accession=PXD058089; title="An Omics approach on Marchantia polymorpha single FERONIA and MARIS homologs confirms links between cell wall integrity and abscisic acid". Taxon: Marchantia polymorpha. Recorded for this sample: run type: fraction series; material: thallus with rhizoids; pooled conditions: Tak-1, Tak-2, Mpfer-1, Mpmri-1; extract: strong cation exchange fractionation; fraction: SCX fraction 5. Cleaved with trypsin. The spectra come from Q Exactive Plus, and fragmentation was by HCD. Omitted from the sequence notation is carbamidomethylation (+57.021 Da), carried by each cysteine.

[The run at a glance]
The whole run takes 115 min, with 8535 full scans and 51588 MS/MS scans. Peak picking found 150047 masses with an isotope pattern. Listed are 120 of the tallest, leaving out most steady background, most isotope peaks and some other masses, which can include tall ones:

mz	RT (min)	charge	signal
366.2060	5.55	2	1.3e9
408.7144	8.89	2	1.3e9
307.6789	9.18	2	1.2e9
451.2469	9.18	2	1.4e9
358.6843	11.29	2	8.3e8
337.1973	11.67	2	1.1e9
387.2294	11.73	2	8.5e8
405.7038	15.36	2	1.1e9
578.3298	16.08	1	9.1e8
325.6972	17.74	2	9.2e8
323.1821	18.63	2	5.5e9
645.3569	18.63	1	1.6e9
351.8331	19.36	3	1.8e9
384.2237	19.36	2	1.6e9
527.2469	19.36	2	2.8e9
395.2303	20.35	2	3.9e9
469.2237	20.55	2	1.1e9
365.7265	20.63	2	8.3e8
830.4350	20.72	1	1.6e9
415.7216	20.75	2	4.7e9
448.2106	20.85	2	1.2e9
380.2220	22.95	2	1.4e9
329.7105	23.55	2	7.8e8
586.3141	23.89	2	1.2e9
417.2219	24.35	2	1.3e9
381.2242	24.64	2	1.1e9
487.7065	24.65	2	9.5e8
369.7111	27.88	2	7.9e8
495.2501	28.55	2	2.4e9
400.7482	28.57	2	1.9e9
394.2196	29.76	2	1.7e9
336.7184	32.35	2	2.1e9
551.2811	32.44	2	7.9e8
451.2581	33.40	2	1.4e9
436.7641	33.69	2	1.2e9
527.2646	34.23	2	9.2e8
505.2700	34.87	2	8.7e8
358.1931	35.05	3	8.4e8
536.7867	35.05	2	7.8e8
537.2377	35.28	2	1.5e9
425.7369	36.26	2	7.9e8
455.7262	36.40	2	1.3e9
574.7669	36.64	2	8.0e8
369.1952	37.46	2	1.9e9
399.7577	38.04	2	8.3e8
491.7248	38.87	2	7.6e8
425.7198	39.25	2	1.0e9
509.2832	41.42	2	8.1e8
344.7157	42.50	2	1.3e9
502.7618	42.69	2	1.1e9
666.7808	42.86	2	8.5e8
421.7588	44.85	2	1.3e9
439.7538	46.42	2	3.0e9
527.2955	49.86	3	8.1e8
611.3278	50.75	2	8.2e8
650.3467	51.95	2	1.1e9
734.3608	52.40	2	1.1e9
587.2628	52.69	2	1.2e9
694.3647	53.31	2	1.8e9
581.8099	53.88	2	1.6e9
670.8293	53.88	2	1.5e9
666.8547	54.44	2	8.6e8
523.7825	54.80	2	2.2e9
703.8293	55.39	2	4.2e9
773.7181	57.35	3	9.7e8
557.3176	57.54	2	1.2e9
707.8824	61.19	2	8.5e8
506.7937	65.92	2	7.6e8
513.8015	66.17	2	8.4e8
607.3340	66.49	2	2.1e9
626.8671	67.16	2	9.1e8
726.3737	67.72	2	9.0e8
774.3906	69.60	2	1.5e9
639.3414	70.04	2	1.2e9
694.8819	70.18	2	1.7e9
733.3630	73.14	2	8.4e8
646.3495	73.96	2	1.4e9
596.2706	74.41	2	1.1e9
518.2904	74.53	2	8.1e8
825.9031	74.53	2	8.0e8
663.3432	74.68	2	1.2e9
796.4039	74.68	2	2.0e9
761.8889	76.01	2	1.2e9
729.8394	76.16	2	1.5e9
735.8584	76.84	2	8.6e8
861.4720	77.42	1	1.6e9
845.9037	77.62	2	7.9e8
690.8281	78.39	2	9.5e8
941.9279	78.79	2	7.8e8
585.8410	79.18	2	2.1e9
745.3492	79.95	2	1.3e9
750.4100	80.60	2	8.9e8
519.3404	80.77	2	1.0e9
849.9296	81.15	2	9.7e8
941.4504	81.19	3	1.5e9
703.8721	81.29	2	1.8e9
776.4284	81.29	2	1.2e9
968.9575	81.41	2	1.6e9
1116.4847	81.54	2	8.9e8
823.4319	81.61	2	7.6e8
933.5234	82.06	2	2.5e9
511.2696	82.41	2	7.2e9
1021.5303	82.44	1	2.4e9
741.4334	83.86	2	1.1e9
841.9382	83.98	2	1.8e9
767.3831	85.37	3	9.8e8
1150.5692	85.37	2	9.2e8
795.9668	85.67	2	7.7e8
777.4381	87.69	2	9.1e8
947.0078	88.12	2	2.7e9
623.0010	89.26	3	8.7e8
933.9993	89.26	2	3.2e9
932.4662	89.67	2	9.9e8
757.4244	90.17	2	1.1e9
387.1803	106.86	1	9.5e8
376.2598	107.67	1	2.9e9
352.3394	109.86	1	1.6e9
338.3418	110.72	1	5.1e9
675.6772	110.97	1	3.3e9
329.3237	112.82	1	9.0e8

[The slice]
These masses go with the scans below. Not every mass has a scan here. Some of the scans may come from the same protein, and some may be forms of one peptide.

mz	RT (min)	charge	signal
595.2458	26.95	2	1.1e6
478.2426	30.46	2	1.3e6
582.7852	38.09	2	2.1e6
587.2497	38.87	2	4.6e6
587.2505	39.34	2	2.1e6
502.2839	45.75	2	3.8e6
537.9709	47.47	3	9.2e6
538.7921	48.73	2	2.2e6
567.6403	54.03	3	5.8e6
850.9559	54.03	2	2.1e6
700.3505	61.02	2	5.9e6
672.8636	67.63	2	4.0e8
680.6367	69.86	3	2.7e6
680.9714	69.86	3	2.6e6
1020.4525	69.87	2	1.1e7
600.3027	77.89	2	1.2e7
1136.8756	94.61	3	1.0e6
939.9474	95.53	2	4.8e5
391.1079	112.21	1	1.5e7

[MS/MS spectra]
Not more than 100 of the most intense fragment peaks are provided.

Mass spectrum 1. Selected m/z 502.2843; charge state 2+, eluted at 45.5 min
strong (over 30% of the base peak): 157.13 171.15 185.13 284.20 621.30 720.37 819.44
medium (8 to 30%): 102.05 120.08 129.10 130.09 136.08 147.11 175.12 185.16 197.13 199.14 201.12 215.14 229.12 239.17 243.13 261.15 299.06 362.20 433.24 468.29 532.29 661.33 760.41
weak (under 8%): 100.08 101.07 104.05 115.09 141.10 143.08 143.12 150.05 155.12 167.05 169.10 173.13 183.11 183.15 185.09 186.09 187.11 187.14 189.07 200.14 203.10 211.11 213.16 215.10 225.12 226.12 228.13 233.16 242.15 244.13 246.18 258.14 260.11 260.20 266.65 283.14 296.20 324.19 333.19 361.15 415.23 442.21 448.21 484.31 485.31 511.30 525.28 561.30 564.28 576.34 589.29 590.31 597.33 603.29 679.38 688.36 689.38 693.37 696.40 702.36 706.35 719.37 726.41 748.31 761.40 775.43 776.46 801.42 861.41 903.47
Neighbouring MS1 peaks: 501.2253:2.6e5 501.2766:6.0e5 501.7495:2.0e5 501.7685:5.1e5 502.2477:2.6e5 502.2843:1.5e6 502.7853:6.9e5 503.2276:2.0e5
Annotated peaks: y1 +K 147.11, y2 +N 261.15, y3 +T 362.20, y4 +A 433.24, y5 +M 564.28, y6 +G 621.30, y7 +V 720.37, y8 +V 819.44, b2 +AL 185.13, b3 +V 284.20, y1-H2O 129.10, y1-NH3 130.09, y2-NH3 244.13, y4-H2O 415.23, y6-H2O 603.29, y7-H2O 702.36, y8-H2O 801.42, a2 157.13, internal VV-CO 171.15, internal LV-CO 185.16, internal GM 189.07, internal VV 199.14, internal LV 213.16, internal GMA 260.11, internal GMAT 361.15, Imm-M 104.05
Top candidate: ALVVGMATNK
Confidence: 99%
Other possibilities: none found
Protein: Ubiquitin thioesterase OTU (AXG93_4874s1120, A0A176WF90)

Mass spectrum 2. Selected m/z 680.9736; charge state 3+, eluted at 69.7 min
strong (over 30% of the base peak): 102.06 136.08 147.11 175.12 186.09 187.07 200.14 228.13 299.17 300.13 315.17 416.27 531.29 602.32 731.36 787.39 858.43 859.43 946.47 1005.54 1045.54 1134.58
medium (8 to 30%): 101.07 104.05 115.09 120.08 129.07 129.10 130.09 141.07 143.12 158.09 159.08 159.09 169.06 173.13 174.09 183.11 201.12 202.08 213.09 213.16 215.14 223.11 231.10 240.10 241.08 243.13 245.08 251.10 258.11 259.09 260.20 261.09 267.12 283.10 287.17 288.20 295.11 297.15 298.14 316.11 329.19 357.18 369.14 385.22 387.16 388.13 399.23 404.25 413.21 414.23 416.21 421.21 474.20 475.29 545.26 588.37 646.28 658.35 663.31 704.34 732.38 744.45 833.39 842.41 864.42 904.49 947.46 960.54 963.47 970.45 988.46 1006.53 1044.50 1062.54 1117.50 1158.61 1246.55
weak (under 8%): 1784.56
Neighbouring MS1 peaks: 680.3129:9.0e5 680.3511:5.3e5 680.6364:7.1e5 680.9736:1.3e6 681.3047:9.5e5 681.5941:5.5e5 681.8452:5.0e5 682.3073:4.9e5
Annotated peaks: y1 +R 175.12, y2 +L 288.20, y3 +Q 416.27, y4 +D 531.29, y5 +A 602.32, y6 +E 731.36, y7 +Q 859.43, y8 +E 988.46, y9 +E 1117.50, y10 +E 1246.55, b2 +GQ 186.09, b3 +N 300.13, b4 +L 413.21, b6 +SY 663.31, y3-NH3 399.23, y6-H2O 2+ 357.18, y7-NH3 842.41, y7-H2O 2+ 421.21, y8-H2O 970.45, b2-NH3 169.06, b3-NH3 283.10, b6-NH3 646.28, a2 158.09, a4 385.22, internal NLS-H2O 297.15, internal NLS 315.17, internal EAD 316.11, internal EEE 388.13, Imm-Q 101.07, Imm-E 102.06, Imm-M 104.05, Imm-Y 136.08
Top candidate: GQNLSYMEEEQEADQLR selected as M+1
Confidence: 99%
Other possibilities: none found
Protein: Ubiquitin thioesterase OTU (AXG93_4874s1120, A0A176WF90)

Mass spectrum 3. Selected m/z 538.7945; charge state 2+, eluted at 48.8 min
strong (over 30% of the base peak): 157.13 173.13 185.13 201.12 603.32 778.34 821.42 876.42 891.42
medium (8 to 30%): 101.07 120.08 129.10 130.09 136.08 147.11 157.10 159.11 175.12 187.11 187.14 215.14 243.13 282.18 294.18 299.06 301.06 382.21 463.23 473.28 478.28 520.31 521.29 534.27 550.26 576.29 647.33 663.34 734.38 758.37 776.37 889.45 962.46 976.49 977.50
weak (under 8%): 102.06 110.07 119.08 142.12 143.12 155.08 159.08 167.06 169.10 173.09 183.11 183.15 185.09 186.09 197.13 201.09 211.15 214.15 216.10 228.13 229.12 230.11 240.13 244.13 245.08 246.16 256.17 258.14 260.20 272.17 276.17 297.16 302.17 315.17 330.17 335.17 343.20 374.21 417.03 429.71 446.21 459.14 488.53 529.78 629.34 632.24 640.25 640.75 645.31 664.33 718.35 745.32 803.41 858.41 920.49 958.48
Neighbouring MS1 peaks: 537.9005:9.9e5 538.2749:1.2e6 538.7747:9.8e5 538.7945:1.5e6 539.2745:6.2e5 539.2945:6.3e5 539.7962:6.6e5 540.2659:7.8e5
Annotated peaks: y1 +K 147.11, y3 +GM 335.17, y5 +GA 463.23, y6 +S 550.26, y7 +I 663.34, y8 +A 734.38, y9 +S 821.42, y10 +V 920.49, y11 +G 977.50, b2 +VG 157.10, b3 +V 256.17, b4 +S 343.20, y1-NH3 130.09, y9-H2O 803.41, a2 129.10, parent-H2O 2+ 529.78, internal GAG 186.09, internal SGA 216.10, internal VSA-H2O 240.13, internal VSA 258.14, internal GVSA 315.17
Top candidate: VGVSAISGAGMK
Confidence: 99%
Other possibilities: none found
Protein: GPN-loop GTPase (AXG93_1520s1240, A0A176VGF8)
Apparently also in the isolation window: IALDECNIK, 2+, precursor 538.28. Ions: b2 185.13, y2 260.20, y4 534.27, y6 778.34, y7 891.42, y8 962.46

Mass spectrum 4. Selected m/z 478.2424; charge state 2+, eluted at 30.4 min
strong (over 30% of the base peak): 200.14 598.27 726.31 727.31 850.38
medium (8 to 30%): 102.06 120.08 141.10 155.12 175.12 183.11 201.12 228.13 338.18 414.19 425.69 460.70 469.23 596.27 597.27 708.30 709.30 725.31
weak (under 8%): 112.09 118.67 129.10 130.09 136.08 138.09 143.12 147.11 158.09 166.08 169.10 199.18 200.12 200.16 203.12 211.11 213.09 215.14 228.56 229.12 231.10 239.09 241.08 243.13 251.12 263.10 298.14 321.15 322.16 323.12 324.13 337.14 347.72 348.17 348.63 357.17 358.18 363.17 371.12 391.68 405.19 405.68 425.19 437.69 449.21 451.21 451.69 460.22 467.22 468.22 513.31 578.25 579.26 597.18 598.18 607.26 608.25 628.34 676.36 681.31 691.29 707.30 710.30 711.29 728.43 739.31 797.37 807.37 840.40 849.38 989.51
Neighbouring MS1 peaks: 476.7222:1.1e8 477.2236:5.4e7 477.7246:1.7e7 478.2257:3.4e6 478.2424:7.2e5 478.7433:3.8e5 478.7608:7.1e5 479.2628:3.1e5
Annotated peaks: no ion series assigned
Top candidate: none found

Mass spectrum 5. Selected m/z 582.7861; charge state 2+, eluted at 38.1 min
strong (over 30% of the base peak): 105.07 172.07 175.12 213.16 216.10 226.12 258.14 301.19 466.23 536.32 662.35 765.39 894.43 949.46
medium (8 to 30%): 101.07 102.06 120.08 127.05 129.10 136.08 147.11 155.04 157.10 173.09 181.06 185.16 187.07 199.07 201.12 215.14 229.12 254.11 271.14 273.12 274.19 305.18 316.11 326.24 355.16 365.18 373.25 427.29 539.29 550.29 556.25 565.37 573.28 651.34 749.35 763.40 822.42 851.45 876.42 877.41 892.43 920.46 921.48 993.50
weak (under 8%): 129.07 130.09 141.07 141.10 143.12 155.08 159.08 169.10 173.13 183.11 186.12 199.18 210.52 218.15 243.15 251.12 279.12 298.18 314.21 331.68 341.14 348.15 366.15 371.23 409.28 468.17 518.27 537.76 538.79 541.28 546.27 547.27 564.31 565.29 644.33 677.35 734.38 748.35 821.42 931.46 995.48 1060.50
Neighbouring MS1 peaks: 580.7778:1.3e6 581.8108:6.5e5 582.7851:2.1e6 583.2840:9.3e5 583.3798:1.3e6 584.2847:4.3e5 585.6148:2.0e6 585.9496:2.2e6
Annotated peaks: y1 +R 175.12, y2 +V 274.19, y3 +V 373.25, y4 +Y 536.32, y5 +D 651.34, y6 +N 765.39, y7 +E 894.43, y8 +V 993.50, b2 +GN 172.07, b3 +V 271.14, y7-H2O 876.42, b2-NH3 155.04, b3-NH3 254.11, a3 243.15, Imm-E 102.06, Imm-Y 136.08
Top candidate: GNVENDYVVR
Confidence: 99%
Other possibilities: none found
Protein: RCK N-terminal domain-containing protein (Mp_6g03340, A0AAF6BN40)

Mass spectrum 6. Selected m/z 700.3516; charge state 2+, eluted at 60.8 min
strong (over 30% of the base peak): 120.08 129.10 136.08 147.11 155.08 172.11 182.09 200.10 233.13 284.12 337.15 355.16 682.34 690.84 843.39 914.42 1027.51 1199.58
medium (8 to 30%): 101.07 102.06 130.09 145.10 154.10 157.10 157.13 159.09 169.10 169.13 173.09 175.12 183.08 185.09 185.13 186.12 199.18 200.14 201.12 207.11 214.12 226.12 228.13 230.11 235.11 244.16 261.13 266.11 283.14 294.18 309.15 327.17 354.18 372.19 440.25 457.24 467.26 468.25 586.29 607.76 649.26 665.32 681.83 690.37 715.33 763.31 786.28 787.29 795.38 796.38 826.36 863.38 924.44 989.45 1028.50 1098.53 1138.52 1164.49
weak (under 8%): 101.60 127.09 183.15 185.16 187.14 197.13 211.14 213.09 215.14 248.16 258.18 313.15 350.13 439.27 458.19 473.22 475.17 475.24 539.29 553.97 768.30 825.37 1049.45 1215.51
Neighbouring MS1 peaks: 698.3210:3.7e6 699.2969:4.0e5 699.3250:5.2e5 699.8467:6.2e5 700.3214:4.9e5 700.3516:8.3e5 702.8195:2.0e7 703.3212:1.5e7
Annotated peaks: y1 +K 147.11, y2 +F 294.18, y3 +Y 457.24, y4 +E 586.29, y5 +E 715.33, y6 +Q 843.39, y7 +A 914.42, y8 +L 1027.51, y9 +A 1098.53, y10 +T 1199.58, b2 +QA 200.10, b4 +TA 372.19, y1-H2O 129.10, y1-NH3 130.09, y6-H2O 825.37, y6-NH3 826.36, b2-H2O 182.09, b2-NH3 183.08, b3-H2O 283.14, b3-NH3 284.12, b4-H2O 354.18, b4-NH3 355.16, b5-H2O 467.26, b5-NH3 468.25, b8-NH3 796.38, b9-H2O 924.44, a1 101.07, a2 172.11, parent-H2O 2+ 690.84, internal AT-CO 145.10, internal AT-H2O 155.08, internal AL-CO 157.13, internal AT 173.09, internal AL 185.13, internal AQEE 458.19, Imm-E 102.06, Imm-F 120.08, Imm-Y 136.08
Top candidate: QATALAQEEYFK selected as M+1
Confidence: 99%
Other possibilities: none found
Protein: GIY-YIG domain-containing protein (AXG93_1406s1090, A0A176W0C8)

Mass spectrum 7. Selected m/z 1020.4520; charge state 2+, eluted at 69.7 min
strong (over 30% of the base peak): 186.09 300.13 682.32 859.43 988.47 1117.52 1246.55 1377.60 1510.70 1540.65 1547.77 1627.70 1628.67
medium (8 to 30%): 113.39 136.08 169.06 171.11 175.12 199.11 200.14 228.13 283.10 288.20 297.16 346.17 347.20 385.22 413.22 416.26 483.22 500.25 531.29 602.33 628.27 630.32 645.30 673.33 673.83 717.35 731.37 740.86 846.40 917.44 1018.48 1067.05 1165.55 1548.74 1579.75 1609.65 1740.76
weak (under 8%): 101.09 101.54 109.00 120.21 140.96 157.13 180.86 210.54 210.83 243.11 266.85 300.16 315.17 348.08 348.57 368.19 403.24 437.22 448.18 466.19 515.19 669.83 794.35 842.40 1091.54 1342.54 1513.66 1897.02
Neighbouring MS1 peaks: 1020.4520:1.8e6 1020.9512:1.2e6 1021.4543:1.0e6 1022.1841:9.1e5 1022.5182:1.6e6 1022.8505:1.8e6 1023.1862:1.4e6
Annotated peaks: y1 +R 175.12, y2 +L 288.20, y3 +Q 416.26, y4 +D 531.29, y5 +A 602.33, y6 +E 731.37, y7 +Q 859.43, y8 +E 988.47, y9 +E 1117.52, y10 +E 1246.55, y11 +M 1377.60, y12 +Y 1540.65, y13 +S 1627.70, y14 +L 1740.76, b2 +GQ 186.09, b3 +N 300.13, b4 +L 413.22, b5 +S 500.25, b7 +YM 794.35, y7-NH3 842.40, b2-NH3 169.06, b3-NH3 283.10, b5-NH3 483.22, b6-H2O 645.30, a4 385.22, internal NL-CO 200.14, internal NL 228.13, internal QN 243.11, internal NLS-H2O 297.16, internal NLS 315.17, Imm-Y 136.08
Top candidate: GQNLSYMEEEQEADQLR
Confidence: 99%
Other possibilities: none found
Protein: Ubiquitin thioesterase OTU (AXG93_4874s1120, A0A176WF90)

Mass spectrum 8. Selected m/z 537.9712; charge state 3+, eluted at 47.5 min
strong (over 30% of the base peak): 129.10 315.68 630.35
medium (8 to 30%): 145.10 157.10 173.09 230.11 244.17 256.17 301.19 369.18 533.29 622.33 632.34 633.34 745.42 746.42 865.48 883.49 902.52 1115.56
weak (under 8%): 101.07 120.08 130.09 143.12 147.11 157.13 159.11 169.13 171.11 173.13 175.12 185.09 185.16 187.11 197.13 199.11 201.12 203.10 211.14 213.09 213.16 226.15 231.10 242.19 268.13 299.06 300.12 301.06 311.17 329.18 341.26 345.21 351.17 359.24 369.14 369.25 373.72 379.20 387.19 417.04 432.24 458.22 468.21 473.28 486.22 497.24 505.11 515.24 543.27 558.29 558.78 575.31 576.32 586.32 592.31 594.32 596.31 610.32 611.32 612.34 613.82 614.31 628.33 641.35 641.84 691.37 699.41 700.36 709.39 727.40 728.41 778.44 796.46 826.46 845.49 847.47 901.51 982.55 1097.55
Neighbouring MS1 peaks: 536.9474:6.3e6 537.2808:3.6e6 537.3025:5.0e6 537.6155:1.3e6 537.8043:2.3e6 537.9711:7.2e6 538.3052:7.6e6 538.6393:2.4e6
Annotated peaks: y1 +K 147.11, y2 +P 244.17, y3 +T 345.21, y4 +S 432.24, y5 +T 533.29, y6 +P 630.35, y6 2+ 315.68, y11 1115.56, y12 2+ +K 622.33, y14 2+ +VI 728.41, b2 +GV 157.10, b3 +V 256.17, b4 +I 369.25, b8 796.46, b9 +S 883.49, b10 +V 982.55, y1-NH3 130.09, y2-H2O 226.15, y6-H2O 612.34, y11-H2O 1097.55, y12-NH3 2+ 613.82, b8-H2O 778.44, b9-H2O 865.48, a2 129.10, a4 341.26, internal SV-CO 159.11, internal VP-CO 169.13, internal PT-CO 171.11, internal PD-CO 185.09, internal VI-CO 185.16, internal SV 187.11, internal VP 197.13, internal PT 199.11, internal PD 213.09, internal VI 213.16, internal IK 242.19, internal PDS 300.12, internal PTST 387.19, internal PDSSV 486.22
Top candidate: GVVIKPDSSVPTSTPK
Confidence: 99%
Other possibilities: none found
Protein: GIY-YIG domain-containing protein (AXG93_1406s1090, A0A176W0C8)

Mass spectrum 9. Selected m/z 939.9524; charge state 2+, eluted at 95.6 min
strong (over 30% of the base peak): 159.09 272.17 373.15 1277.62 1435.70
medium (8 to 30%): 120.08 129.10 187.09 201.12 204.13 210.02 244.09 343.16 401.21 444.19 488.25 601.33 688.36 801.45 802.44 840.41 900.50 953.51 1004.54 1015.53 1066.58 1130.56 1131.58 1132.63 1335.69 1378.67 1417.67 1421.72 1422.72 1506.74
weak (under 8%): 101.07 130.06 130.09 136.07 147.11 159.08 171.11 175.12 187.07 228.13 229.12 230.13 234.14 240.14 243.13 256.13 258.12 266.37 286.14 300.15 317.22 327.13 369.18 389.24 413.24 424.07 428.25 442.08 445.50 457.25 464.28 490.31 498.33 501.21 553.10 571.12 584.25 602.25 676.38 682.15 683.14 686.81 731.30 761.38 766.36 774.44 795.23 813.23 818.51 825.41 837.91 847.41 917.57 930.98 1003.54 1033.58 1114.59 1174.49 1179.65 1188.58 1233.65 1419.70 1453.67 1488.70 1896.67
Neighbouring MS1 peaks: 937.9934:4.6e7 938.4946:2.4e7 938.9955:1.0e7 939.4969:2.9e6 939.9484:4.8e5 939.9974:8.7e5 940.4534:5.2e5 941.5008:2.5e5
Annotated peaks: y1 +R 175.12, y2 +P 272.17, y3 +E 401.21, y4 +S 488.25, y5 +L 601.33, y6 +S 688.36, y7 +L 801.45, y8 +V 900.50, y9 +D 1015.53, y10 +D 1130.56, y11 +F 1277.62, y12 +T 1378.67, y13 +G 1435.70, y14 +A 1506.74, b2 +DA 187.07, b3 +W 373.15, b4 +A 444.19, b5 +G 501.21, b6 +T 602.25, y13-H2O 1417.67, y14-H2O 1488.70, y15-H2O 2+ 837.91, b6-H2O 584.25, b7-H2O 731.30, a2 159.08, internal LS 201.12, internal AW-CO 230.13, internal AW 258.12, Imm-F 120.08, Imm-W 159.09
Top candidate: DAWAGTFDDVLSLSEPR
Confidence: 90%
Other possibilities: none found
Protein: Phospholipase C (Mp_4g11070, A0AAF6B8P2)

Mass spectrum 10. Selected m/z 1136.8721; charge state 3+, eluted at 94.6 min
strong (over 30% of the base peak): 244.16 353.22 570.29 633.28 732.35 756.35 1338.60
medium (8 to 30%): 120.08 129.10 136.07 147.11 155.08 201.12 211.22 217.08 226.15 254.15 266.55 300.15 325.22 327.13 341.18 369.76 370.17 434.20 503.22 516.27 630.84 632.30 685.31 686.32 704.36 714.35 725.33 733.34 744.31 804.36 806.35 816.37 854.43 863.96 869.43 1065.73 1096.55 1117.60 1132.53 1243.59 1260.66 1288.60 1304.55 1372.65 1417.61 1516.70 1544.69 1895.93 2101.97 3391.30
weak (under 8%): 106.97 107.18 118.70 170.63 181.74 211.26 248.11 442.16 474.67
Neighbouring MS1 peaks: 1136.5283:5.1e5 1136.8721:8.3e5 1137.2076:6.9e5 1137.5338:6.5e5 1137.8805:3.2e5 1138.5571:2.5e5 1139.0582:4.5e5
Annotated peaks: y1 +K 147.11, y2 +P 244.16, y5 +PND 570.29, y6 +D 685.31, y7 +A 756.35, y8 +I 869.43, y10 +NL 1096.55, y12 +EF 1372.65, y14 +GD 1544.69, y25 2+ 1338.60, b2 +SE 217.08, b6 633.28, b7 +V 732.35, y1-H2O 129.10, y2-H2O 226.15, y3-H2O 341.18, y7-NH3 2+ 370.17, b7-H2O 714.35, a7 704.36, internal PG 155.08, internal PGV 254.15, internal IAD 300.15, internal DPN 327.13, internal PGVV 353.22, internal DPND 442.16, Imm-F 120.08, Imm-Y 136.07
Top candidate: SEYPGVVPGSQTASDFLQGDEFNLIADPNDPK selected as M+1
Confidence: 90%
Other possibilities: none found
Protein: Phospholipase C (Mp_4g11070, A0AAF6B8P2)

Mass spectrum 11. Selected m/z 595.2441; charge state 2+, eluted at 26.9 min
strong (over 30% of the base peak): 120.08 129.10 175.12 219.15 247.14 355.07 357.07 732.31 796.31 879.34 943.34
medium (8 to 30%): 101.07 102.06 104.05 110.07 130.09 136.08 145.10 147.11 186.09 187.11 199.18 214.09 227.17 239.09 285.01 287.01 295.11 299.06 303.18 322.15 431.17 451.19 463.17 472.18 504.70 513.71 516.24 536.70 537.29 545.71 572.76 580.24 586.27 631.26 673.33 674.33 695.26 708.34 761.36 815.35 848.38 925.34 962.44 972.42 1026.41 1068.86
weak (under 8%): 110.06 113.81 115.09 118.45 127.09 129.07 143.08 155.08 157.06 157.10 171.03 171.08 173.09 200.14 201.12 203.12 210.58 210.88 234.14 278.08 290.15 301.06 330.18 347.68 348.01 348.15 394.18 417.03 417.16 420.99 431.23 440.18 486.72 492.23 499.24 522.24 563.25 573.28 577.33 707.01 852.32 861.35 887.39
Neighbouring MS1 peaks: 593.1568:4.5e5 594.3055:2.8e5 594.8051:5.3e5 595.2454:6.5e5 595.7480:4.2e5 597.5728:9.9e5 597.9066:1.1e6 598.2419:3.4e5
Annotated peaks: y1 +R 175.12, y2 +M[+15.9949] 322.15, y3 +E 451.19, y4 +E 580.24, y5 +D 695.26, y6 +T 796.31, y7 +M[+15.9949] 943.34, y7 2+ 472.18, y8 2+ +F 545.71, b2 +VF 247.14, b3 +M[+15.9949] 394.18, y4-CH4SO 516.24, y5-CH4SO 631.26, y6-CH4SO 732.31, y7-CH4SO 879.34, y7-H2O 925.34, y7-CH4SO 2+ 440.18, y7-H2O 2+ 463.17, y8-H2O 2+ 536.70, b3-CH4SO 330.18, b4-CH4SO 431.23, a2 219.15, parent-CH4SO 2+ 563.25, Imm-E 102.06, Imm-M 104.05, Imm-F 120.08
Top candidate: VFM[+15.9949]TDEEM[+15.9949]R
Confidence: 99%
Other possibilities: none found
Protein: GIY-YIG domain-containing protein (AXG93_1406s1090, A0A176W0C8)

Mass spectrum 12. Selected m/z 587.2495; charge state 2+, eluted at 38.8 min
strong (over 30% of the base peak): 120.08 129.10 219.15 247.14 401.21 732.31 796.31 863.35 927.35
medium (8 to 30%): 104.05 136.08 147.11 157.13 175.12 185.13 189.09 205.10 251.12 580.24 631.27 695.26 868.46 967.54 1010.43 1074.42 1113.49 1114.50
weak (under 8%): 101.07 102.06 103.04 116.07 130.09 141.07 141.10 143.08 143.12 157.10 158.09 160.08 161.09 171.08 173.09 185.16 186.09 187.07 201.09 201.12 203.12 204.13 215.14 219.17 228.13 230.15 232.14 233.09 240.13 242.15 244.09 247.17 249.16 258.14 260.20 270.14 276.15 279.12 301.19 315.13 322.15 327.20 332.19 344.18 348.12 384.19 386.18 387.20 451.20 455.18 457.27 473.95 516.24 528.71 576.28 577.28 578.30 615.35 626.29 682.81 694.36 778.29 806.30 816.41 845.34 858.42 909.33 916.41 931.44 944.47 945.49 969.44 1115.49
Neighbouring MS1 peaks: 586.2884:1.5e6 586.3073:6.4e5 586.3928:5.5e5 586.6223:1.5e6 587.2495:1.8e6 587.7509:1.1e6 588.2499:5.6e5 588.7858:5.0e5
Relative to scan 11, this peptide measures about 15.99 Da lighter. The peaks in common include scan 11's b2, y1, y2, y3, y4, y5 and y6. Moved by the same mass: scan 11's y7 to 927.35.
Annotated peaks: y1 +R 175.12, y2 +M[+15.9949] 322.15, y3 +E 451.20, y4 +E 580.24, y5 +D 695.26, y6 +T 796.31, y7 +M 927.35, y8 +F 1074.42, b2 +VF 247.14, y1-NH3 158.09, y3-CH4SO 387.20, y4-CH4SO 516.24, y5-CH4SO 631.27, y6-CH4SO 732.31, y6-H2O 778.29, y7-CH4SO 863.35, y7-H2O 909.33, y7-H2O 2+ 455.18, y8-CH4SO 1010.43, y8-H2O 2+ 528.71, a2 219.15, internal MT-CO 205.10, internal MT 233.09, internal FM-CO 251.12, internal FM 279.12, internal MTD 348.12, Imm-E 102.06, Imm-M 104.05, Imm-F 120.08
Top candidate: VFMTDEEM[+15.9949]R
Confidence: 99%
Other possibilities: none found
Protein: GIY-YIG domain-containing protein (AXG93_1406s1090, A0A176W0C8)

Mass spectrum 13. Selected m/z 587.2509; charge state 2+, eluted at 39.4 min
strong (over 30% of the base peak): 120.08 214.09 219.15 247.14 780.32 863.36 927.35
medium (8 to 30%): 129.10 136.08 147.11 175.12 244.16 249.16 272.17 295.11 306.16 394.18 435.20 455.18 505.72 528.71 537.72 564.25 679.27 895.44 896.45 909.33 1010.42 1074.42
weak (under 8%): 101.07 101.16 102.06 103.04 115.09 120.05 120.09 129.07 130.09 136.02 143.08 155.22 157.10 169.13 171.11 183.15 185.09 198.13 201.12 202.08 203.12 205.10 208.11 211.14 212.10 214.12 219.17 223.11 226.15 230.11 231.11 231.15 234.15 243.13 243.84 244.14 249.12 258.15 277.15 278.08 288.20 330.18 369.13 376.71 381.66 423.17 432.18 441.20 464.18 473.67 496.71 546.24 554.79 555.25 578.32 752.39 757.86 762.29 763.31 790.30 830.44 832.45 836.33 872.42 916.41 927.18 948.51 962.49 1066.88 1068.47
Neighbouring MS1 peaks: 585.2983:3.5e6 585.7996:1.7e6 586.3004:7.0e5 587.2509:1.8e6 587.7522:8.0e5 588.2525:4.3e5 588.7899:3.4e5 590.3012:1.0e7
Same precursor as scan 12. A modification may sit on another residue here, which would move the fragments between the two sites. The peaks in common include scan 12's b2, y1, y7 and y8.
Annotated peaks: y1 +R 175.12, y2 +M 306.16, y3 +E 435.20, y4 +E 564.25, y5 +D 679.27, y6 +T 780.32, y7 +M[+15.9949] 927.35, y7 2+ 464.18, y8 +F 1074.42, y8 2+ 537.72, b2 +VF 247.14, b3 +M[+15.9949] 394.18, y4-H2O 546.24, y6-H2O 2+ 381.66, y7-CH4SO 863.36, y7-H2O 909.33, y7-CH4SO 2+ 432.18, y7-H2O 2+ 455.18, y8-CH4SO 1010.42, y8-CH4SO 2+ 505.72, y8-H2O 2+ 528.71, b3-CH4SO 330.18, a2 219.15, parent-CH4SO 2+ 555.25, internal FM[+15.9949] 295.11, Imm-E 102.06, Imm-F 120.08
Top candidate: VFM[+15.9949]TDEEMR
Confidence: 99%
Other possibilities: none found
Protein: GIY-YIG domain-containing protein (AXG93_1406s1090, A0A176W0C8)

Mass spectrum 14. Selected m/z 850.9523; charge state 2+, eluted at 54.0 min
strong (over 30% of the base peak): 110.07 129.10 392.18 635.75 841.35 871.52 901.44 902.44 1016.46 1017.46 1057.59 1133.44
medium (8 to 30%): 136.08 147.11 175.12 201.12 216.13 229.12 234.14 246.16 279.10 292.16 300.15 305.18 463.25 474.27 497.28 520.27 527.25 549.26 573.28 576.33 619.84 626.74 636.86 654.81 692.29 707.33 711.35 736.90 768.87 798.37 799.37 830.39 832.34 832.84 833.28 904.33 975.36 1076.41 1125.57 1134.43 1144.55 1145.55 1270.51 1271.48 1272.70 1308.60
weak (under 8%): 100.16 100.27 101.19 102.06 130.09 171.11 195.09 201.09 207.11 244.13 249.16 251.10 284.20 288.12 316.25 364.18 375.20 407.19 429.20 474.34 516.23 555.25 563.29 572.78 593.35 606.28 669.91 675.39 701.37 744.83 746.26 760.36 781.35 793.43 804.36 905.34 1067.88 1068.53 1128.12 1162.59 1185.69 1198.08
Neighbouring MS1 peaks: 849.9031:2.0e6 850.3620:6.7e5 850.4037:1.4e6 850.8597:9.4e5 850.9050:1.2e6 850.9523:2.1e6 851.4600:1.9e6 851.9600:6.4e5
Annotated peaks: y1 +K 147.11, y2 +S 234.14, y3 +A 305.18, y5 +AS 463.25, y6 +L 576.33, y7 +V 675.39, y9 +PV 871.52, y11 +GE 1057.59, y12 +K 1185.69, y12 2+ 593.35, y13 +S 1272.70, y13 2+ 636.86, y15 2+ +AE 736.90, y16 2+ +I 793.43, b2 +DI 229.12, b3 +A 300.15, b4 +E 429.20, b5 +S 516.23, b8 +KGE 830.39, b11 +PVV 1125.57, b11 2+ 563.29, b12 2+ +L 619.84, y1-H2O 129.10, y1-NH3 130.09, y2-H2O 216.13, a2 201.12, internal VLA 284.20, internal AES 288.12, Imm-E 102.06
Top candidate: DIAESKGEPVVLASASK
Confidence: 90%
Other possibilities: none found
Protein: GPN-loop GTPase (AXG93_1520s1240, A0A176VGF8)

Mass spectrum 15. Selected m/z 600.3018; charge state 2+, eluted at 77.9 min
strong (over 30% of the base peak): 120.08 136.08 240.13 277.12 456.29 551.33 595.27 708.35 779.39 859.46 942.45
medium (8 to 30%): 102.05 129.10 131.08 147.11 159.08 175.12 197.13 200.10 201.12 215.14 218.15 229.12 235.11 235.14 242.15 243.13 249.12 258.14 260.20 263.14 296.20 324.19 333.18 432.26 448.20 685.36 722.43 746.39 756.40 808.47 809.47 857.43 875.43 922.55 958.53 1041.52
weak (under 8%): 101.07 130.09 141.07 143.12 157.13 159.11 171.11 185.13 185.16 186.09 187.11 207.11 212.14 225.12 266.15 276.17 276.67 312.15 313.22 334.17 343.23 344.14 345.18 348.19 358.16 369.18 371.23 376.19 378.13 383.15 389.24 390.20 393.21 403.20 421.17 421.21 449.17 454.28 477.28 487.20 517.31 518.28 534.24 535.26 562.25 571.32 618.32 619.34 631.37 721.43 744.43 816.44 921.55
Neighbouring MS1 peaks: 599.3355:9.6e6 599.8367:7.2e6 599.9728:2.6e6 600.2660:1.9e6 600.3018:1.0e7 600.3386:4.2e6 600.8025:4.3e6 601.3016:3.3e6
Annotated peaks: y1 +K 147.11, y2 +A 218.15, y3 +D 333.18, y4 +D 448.20, y5 +F 595.27, y6 +I 708.35, y7 +A 779.39, y7 2+ 390.20, y8 +Y 942.45, y9 +V 1041.52, b2 +AS 159.08, b3 +V 258.14, b4 +Y 421.21, y1-H2O 129.10, y1-NH3 130.09, y2-NH3 201.12, b2-H2O 141.07, b3-H2O 240.13, b4-H2O 403.20, a2 131.08, a4 393.21, internal VYA 334.17, internal YAI 348.19, internal IFD 376.19, internal FDD 378.13, internal FDDA 449.17, Imm-F 120.08, Imm-Y 136.08
Top candidate: ASVYAIFDDAK
Confidence: 99%
Other possibilities: none found
Protein: GIY-YIG domain-containing protein (AXG93_1406s1090, A0A176W0C8)

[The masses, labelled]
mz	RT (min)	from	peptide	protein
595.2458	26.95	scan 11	VFM[+15.9949]TDEEM[+15.9949]R	GIY-YIG domain-containing protein (A0A176W0C8)
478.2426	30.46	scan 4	unknown	-
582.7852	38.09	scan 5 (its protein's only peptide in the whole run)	GNVENDYVVR	RCK N-terminal domain-containing protein (A0AAF6BN40) (rests on one peptide)
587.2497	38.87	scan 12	VFMTDEEM[+15.9949]R	GIY-YIG domain-containing protein (A0A176W0C8)
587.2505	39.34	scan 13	VFM[+15.9949]TDEEMR	GIY-YIG domain-containing protein (A0A176W0C8)
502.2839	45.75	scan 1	ALVVGMATNK	Ubiquitin thioesterase OTU (A0A176WF90)
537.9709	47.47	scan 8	GVVIKPDSSVPTSTPK	GIY-YIG domain-containing protein (A0A176W0C8)
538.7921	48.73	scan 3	VGVSAISGAGMK	GPN-loop GTPase (A0A176VGF8)
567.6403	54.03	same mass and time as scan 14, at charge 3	DIAESKGEPVVLASASK	GPN-loop GTPase (A0A176VGF8)
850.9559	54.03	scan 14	DIAESKGEPVVLASASK	GPN-loop GTPase (A0A176VGF8)
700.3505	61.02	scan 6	QATALAQEEYFK selected as M+1	GIY-YIG domain-containing protein (A0A176W0C8)
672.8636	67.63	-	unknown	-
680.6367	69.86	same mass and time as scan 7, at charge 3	GQNLSYMEEEQEADQLR	Ubiquitin thioesterase OTU (A0A176WF90)
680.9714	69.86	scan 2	GQNLSYMEEEQEADQLR selected as M+1	Ubiquitin thioesterase OTU (A0A176WF90)
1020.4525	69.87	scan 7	GQNLSYMEEEQEADQLR	Ubiquitin thioesterase OTU (A0A176WF90)
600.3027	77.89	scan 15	ASVYAIFDDAK	GIY-YIG domain-containing protein (A0A176W0C8)
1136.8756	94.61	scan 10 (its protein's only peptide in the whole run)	SEYPGVVPGSQTASDFLQGDEFNLIADPNDPK selected as M+1	Phospholipase C (A0AAF6B8P2) (rests on one peptide)
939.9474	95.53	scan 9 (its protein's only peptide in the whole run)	DAWAGTFDDVLSLSEPR	Phospholipase C (A0AAF6B8P2) (rests on one peptide)
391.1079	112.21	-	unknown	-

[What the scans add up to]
- Scans 1, 2 and 7: 2 peptides of Ubiquitin thioesterase OTU (AXG93_4874s1120, A0A176WF90). These scans cover residues 150-176 of its 329 residues.
- Scans 3 and 14: 2 peptides of GPN-loop GTPase (AXG93_1520s1240, A0A176VGF8). These scans cover residues 261-272 and 318-334 of its 376 residues.
- Scans 6, 8, 11, 12, 13 and 15: 4 peptides of GIY-YIG domain-containing protein (AXG93_1406s1090, A0A176W0C8). These scans cover residues 109-120, 163-173, 250-258 and 313-328 of its 338 residues.
- Scans 9 and 10: 2 peptides of Phospholipase C (Mp_4g11070, A0AAF6B8P2). These scans cover residues 52-83 and 405-421 of its 512 residues.